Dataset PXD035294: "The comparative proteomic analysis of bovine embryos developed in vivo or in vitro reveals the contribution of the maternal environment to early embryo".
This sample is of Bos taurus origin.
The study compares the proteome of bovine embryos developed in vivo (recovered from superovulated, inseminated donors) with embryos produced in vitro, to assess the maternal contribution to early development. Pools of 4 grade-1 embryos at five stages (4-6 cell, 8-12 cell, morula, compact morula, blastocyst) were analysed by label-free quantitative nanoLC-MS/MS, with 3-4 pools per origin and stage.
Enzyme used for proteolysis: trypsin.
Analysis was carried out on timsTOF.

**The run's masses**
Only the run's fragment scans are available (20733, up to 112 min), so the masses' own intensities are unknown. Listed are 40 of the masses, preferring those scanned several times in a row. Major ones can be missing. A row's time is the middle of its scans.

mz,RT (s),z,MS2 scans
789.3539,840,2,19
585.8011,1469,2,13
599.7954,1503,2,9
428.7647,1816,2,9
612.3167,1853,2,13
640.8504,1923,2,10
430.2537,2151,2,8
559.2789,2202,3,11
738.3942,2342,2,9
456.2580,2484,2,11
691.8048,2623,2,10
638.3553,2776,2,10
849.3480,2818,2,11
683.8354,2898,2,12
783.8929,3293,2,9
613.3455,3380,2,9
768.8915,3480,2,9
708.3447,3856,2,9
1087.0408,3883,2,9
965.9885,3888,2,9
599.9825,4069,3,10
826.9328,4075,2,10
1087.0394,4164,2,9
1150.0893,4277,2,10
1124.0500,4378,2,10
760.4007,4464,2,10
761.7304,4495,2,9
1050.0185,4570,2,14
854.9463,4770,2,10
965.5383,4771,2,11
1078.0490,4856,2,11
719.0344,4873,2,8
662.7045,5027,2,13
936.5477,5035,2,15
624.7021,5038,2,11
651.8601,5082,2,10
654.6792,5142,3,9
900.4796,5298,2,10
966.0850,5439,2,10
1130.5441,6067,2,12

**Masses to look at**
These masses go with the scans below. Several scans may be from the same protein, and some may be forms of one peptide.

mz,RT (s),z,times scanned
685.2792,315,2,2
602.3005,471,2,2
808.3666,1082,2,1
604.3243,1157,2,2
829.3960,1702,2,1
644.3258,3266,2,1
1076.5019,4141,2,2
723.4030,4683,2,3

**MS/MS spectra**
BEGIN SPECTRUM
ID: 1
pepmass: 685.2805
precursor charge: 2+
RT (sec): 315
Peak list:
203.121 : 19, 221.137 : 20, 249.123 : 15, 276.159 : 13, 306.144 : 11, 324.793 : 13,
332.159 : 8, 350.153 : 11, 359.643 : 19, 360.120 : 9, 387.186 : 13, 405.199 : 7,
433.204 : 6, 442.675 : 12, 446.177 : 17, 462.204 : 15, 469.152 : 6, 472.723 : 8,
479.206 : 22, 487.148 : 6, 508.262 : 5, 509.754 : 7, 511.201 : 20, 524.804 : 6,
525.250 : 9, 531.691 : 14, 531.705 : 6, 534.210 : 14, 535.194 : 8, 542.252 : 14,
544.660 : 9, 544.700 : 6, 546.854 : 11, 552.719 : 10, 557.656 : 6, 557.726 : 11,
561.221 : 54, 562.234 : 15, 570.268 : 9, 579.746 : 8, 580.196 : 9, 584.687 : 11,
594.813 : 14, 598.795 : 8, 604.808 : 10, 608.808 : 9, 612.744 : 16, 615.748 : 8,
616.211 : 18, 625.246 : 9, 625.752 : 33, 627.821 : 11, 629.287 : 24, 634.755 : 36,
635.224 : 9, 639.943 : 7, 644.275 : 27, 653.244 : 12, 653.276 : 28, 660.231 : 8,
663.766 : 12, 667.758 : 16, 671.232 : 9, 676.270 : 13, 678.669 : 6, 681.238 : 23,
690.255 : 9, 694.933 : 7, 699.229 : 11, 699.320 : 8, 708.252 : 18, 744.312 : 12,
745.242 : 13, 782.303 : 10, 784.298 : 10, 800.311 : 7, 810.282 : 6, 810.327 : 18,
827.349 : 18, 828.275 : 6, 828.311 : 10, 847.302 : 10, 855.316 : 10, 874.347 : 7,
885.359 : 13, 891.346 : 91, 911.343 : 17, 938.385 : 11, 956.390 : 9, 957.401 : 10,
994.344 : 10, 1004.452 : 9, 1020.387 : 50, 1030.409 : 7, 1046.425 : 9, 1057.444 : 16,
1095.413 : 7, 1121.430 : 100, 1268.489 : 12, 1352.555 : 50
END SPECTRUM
Fragment assignments:
mz,ion
276.159,y2 +EK
405.199,y3 +E
542.252,y4 +H
629.287,y5 +S
744.312,y6 +D
891.346,y7 +M(ox)
446.177,y7^2+
1020.387,y8 +E
1121.430,y9 +T
561.221,y9^2+
1268.489,y10 +F
634.755,y10^2+
249.123,b2 +TF
479.206,b4 +TE
828.311,b7 +M(ox)DS
387.186,y3-H2O
306.144,y5-H2O^2+
827.349,y7-CH4SO
956.390,y8-CH4SO
1057.444,y9-CH4SO
625.752,y10-H2O^2+
332.159,b3-H2O
810.282,b7-H2O
1030.409,b9-CH4SO
800.311,a7
653.276,parent-CH4SO^2+
676.270,parent-H2O^2+
957.401,y8-CH4SO iso1
Peptide call: TFTEM(ox)DSHEEK 0.99
From: Coatomer subunit delta (ARCN1, P53619)

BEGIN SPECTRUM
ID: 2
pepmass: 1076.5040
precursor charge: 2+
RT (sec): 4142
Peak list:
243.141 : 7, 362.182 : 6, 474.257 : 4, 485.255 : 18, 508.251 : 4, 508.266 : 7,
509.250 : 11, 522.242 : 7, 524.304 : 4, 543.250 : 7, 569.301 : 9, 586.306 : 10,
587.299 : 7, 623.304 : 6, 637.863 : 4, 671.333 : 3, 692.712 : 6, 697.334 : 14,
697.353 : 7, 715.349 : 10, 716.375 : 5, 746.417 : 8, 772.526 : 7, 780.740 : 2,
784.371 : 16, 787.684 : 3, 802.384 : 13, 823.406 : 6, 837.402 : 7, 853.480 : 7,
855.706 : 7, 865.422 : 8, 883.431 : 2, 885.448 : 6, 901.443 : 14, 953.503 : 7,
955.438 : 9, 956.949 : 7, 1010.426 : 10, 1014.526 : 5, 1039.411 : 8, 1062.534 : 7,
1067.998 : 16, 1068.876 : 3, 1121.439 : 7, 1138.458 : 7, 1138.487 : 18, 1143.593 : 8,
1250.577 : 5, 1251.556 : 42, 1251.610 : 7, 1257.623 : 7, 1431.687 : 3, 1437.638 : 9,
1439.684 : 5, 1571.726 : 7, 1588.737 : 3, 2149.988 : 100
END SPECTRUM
Fragment assignments:
mz,ion
508.251,y4
1010.426,y10
1138.487,y11 +Q
1251.556,y12 +L
1437.638,y14 +SV
955.438,y18^2+
485.255,b4
586.306,b5 +T
715.349,b6 +E
802.384,b7 +S
901.443,b8 +V
1014.526,b9 +L
1257.623,b11 +QD
1121.439,y11-NH3
697.334,b6-H2O
784.371,b7-H2O
883.431,b8-H2O
1067.998,parent-NH3^2+
Peptide call: EILETESVLQDDGSAGFGER 0.99
From: A-kinase anchoring protein 12 (AKAP12, A0A3Q1MSB2)

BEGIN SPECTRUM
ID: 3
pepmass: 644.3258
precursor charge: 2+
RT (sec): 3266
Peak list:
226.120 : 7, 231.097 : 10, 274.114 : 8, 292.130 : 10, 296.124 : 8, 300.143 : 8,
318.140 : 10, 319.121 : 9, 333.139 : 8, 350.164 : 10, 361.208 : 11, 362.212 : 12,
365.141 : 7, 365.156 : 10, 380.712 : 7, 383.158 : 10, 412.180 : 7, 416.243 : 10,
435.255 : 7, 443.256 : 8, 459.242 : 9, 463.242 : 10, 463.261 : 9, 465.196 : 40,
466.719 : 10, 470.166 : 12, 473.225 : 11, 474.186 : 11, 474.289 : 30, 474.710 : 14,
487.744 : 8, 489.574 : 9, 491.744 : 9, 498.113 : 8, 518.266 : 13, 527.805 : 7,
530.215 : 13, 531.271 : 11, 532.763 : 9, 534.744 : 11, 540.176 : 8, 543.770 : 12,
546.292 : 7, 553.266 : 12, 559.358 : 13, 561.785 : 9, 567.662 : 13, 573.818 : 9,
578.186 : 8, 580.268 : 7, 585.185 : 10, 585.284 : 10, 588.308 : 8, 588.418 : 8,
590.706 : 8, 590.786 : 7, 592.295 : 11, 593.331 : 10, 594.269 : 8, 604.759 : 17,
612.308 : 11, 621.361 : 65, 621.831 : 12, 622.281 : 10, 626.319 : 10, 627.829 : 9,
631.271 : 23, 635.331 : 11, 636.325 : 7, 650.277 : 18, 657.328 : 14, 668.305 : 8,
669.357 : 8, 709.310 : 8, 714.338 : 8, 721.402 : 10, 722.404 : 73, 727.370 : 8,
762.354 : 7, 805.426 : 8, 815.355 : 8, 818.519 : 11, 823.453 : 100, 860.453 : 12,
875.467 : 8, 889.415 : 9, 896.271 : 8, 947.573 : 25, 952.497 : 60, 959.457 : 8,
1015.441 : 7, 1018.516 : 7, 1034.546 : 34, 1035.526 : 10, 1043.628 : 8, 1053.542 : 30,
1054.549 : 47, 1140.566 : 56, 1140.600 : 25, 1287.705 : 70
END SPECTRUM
Fragment assignments:
mz,ion
361.208,y3 +VDK
474.289,y4 +L
621.361,y5 +F
722.404,y6 +T
823.453,y7 +T
952.497,y8 +E
1053.542,y9 +T
1140.566,y10 +S
465.196,b4
1035.526,y9-H2O
518.266,y9-H2O^2+
561.785,y10-H2O^2+
318.140,b3-H2O
Peptide call: FSTETTFLVDK 0.99
From: Coatomer subunit delta (ARCN1, P53619)

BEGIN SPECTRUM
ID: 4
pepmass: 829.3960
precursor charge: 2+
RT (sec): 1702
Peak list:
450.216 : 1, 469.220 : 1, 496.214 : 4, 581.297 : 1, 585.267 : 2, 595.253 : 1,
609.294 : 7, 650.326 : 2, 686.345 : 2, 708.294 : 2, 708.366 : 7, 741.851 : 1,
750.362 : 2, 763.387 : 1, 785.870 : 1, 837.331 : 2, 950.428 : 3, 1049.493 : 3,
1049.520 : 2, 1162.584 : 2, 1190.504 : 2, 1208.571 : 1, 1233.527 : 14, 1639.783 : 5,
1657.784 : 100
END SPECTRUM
Fragment assignments:
mz,ion
450.216,y4
708.294,y6 +EE
837.331,y7 +E
950.428,y8 +L
1049.493,y9 +V
1162.584,y10 +L
650.326,y11^2+ +H
750.362,y13^2+ +EA
785.870,y14^2+ +A
496.214,b5
609.294,b6 +L
708.366,b7 +V
1208.571,b11
741.851,y13-NH3^2+
581.297,a6
1657.784,parent
Peptide call: SAEAHLVLEEESSEK 0.99
From: A-kinase anchoring protein 12 (AKAP12, A0A3Q1MSB2)

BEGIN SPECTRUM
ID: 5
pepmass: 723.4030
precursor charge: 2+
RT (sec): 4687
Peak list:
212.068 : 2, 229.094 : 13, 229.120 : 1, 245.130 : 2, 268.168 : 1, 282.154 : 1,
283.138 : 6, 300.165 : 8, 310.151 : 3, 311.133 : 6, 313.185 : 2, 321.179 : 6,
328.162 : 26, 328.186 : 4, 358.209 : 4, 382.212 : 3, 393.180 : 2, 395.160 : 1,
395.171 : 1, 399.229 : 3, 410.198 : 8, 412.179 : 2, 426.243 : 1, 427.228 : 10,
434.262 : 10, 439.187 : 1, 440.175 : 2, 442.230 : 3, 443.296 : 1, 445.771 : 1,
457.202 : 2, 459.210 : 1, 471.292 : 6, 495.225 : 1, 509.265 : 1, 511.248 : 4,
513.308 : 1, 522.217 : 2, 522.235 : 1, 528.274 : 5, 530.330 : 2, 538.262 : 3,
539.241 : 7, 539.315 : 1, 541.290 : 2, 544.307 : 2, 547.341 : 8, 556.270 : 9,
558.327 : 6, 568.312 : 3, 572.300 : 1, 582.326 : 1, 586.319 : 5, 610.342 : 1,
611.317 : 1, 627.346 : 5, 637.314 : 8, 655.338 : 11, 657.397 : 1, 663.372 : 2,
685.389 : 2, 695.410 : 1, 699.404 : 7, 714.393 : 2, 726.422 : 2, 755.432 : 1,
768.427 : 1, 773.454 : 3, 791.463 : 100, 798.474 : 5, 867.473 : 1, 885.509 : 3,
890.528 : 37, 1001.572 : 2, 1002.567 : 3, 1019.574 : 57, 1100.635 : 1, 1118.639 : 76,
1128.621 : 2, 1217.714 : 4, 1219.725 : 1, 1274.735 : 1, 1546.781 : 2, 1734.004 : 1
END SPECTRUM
Fragment assignments:
mz,ion
321.179,y3 +SSK
434.262,y4 +L
547.341,y5 +L
791.463,y7 +PF
890.528,y8 +V
445.771,y8^2+
1019.574,y9 +E
1118.639,y10 +V
1217.714,y11 +V
1274.735,y12 +G
229.094,b3 +NGG
328.162,b4 +V
427.228,b5 +V
556.270,b6 +E
655.338,b7 +V
773.454,y7-H2O
1001.572,y9-H2O
1100.635,y10-H2O
212.068,b3-NH3
310.151,b4-H2O
311.133,b4-NH3
410.198,b5-NH3
538.262,b6-H2O
539.241,b6-NH3
300.165,a4
528.274,a6
627.346,a7
714.393,parent-H2O^2+
313.185,int(GGVV)
328.186,int(VVE)
358.209,int(PFL)
471.292,int(PFLL)
558.327,int(PFLLS)
1002.567,y9-H2O iso1
Peptide call: NGGVVEVPFLLSSK 0.99
From: Metalloendopeptidase (ASTL, A0AAA9SZV8)

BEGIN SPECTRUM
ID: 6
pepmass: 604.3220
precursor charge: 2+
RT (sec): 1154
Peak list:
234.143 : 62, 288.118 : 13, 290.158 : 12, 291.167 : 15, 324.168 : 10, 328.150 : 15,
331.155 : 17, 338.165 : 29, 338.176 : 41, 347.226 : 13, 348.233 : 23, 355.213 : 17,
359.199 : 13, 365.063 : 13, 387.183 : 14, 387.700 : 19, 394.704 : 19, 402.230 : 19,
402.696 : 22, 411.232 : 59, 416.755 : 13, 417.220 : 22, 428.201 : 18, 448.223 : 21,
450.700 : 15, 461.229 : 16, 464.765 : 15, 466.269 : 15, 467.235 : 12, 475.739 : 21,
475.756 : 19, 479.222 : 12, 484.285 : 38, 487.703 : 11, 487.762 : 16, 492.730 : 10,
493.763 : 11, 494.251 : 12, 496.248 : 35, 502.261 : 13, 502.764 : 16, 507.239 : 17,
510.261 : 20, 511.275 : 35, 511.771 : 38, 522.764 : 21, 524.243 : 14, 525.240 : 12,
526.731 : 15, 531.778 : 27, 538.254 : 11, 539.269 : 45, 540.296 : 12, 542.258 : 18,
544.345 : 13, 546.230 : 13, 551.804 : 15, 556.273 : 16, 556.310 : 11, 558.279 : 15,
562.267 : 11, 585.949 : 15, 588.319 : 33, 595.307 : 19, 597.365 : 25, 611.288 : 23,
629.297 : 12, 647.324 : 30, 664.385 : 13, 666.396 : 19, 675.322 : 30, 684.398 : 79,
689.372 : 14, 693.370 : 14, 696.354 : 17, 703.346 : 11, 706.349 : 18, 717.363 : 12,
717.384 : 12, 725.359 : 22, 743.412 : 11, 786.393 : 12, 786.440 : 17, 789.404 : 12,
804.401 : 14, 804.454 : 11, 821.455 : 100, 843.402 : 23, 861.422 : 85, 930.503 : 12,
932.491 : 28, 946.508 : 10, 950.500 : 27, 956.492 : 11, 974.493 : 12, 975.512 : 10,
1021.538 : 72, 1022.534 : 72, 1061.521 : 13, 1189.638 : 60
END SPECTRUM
Fragment assignments:
mz,ion
234.143,y2 +SK
347.226,y3 +L
484.285,y4 +H
597.365,y5 +L
684.398,y6 +S
821.455,y7 +H
411.232,y7^2+
950.500,y8 +E
475.756,y8^2+
1021.538,y9 +A
511.275,y9^2+
387.183,b4
524.243,b5 +H
861.422,b8 +SLH
974.493,b9 +L
487.762,b9^2+
1061.521,b10 +S
466.269,y4-H2O
666.396,y6-H2O
402.230,y7-H2O^2+
932.491,y8-H2O
467.235,y8-NH3^2+
502.261,y9-H2O^2+
502.764,y9-NH3^2+
551.804,y10-H2O^2+
706.349,b7-H2O
843.402,b8-H2O
956.492,b9-H2O
496.248,a5
946.508,a9
595.307,parent-H2O^2+
1022.534,y9 iso1
Peptide call: SVAEHSLHLSK 0.99
From: Peroxiredoxin-4 (PRDX4, Q9BGI2)

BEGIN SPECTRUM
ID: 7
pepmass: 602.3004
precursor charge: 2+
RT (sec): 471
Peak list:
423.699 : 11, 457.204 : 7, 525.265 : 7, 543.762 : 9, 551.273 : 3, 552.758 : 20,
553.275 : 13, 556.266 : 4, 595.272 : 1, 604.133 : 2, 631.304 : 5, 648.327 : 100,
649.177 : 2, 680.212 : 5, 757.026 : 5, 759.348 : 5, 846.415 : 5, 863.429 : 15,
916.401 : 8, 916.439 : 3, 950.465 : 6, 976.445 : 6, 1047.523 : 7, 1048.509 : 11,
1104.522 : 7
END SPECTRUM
Fragment assignments:
mz,ion
551.273,y5
648.327,y6 +P
863.429,y8 +SQ
950.465,y9 +S
1047.523,y10 +P
1104.522,y11 +G
552.758,y11^2+
556.266,b6
631.304,y6-NH3
759.348,y7-NH3
423.699,y8-NH3^2+
543.762,y11-H2O^2+
Peptide call: VGPSSQPSTSTR 0.99
From: E3 ubiquitin-protein ligase UHRF (UHRF2, F1MFX7)

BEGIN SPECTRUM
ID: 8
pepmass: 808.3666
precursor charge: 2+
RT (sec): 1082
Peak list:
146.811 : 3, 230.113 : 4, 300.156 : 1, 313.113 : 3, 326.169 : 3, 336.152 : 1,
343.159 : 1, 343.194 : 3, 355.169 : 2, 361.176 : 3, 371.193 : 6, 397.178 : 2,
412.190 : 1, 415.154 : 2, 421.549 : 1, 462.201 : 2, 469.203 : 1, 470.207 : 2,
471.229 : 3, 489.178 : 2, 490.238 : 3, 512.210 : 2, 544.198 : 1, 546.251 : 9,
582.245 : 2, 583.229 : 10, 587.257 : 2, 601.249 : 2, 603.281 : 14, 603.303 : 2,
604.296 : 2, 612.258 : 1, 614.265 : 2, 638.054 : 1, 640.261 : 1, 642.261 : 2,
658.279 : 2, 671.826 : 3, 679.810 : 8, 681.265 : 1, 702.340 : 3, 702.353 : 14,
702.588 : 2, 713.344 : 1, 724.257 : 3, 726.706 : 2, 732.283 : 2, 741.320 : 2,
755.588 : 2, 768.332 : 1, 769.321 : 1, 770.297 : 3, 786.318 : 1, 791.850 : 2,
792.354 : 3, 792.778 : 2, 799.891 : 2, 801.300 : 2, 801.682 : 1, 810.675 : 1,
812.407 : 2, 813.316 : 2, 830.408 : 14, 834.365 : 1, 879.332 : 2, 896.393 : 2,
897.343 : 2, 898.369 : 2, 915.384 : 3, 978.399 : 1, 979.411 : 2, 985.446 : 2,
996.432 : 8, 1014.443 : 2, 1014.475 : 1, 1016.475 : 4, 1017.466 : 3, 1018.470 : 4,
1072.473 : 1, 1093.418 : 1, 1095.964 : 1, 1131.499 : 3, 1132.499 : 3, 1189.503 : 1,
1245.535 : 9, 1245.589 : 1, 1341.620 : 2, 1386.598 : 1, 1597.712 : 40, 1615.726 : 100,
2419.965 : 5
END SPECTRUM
Fragment assignments:
mz,ion
361.176,y3 +EGR
603.281,y6 +GGQ
702.353,y7 +V
830.408,y8 +Q
1016.475,y10 +GE
1131.499,y11 +D
1245.535,y13 +GG
679.810,y14^2+ +L
371.193,b3 +QEL
786.318,b8
471.229,y4-H2O
812.407,y8-H2O
614.265,y13-H2O^2+
1341.620,y14-NH3
582.245,b6-H2O
583.229,b6-NH3
640.261,b7-NH3
897.343,b9-NH3
996.432,b10-NH3
230.113,a2
343.194,a3
1615.726,parent
300.156,int(ELG)
343.159,int(LGGD)
1132.499,y11 iso1
Peptide call: QELGGDGEQVGGQEGR 0.99
From: A-kinase anchoring protein 12 (AKAP12, A0A3Q1MSB2)

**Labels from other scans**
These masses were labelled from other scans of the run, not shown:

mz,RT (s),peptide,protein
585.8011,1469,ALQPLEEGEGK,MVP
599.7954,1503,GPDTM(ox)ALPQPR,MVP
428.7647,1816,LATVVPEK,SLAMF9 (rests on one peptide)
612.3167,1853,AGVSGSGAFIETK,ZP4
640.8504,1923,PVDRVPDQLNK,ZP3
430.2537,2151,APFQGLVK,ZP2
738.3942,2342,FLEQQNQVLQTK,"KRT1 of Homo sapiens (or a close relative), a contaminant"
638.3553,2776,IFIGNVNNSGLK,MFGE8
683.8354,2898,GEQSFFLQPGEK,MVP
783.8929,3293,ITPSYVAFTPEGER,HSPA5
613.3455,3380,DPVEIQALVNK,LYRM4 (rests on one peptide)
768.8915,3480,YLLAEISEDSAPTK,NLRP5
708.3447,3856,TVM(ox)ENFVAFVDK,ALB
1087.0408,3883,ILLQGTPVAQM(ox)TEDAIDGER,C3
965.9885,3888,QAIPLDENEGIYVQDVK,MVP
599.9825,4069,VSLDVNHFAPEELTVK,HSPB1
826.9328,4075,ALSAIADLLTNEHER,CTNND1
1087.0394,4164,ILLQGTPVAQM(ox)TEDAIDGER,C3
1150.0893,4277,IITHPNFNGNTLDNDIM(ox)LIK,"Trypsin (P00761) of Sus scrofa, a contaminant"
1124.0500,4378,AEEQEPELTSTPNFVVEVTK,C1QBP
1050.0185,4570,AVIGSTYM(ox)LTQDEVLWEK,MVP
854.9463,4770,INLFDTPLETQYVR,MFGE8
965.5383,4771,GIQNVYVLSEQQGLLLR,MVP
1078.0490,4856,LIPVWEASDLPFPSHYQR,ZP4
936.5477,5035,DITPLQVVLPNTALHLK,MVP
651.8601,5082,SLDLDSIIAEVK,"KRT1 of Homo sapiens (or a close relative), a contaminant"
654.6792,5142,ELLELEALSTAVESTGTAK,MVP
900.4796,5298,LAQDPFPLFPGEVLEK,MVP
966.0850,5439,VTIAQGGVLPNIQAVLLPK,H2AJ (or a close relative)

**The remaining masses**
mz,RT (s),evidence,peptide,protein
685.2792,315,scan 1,TFTEM(ox)DSHEEK,ARCN1
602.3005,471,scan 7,VGPSSQPSTSTR,UHRF2
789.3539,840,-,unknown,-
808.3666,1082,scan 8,QELGGDGEQVGGQEGR,AKAP12
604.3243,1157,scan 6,SVAEHSLHLSK,PRDX4
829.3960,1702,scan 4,SAEAHLVLEEESSEK,AKAP12
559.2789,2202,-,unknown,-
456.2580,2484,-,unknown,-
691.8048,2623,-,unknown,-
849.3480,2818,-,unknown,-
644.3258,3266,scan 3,FSTETTFLVDK,ARCN1
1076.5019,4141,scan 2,EILETESVLQDDGSAGFGER,AKAP12
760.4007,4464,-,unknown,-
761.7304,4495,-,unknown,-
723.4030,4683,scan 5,NGGVVEVPFLLSSK,ASTL
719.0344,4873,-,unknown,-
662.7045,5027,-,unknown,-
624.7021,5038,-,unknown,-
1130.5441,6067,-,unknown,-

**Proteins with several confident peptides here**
- Scans 1 and 3: 2 peptides of Coatomer subunit delta (ARCN1, P53619). These scans cover residues 132-142 and 497-507 of its 511 residues.
- Scans 2, 4 and 8: 3 peptides of A-kinase anchoring protein 12 (AKAP12, A0A3Q1MSB2). These scans cover residues 1407-1421, 1472-1487 and 1632-1651 of its 1740 residues.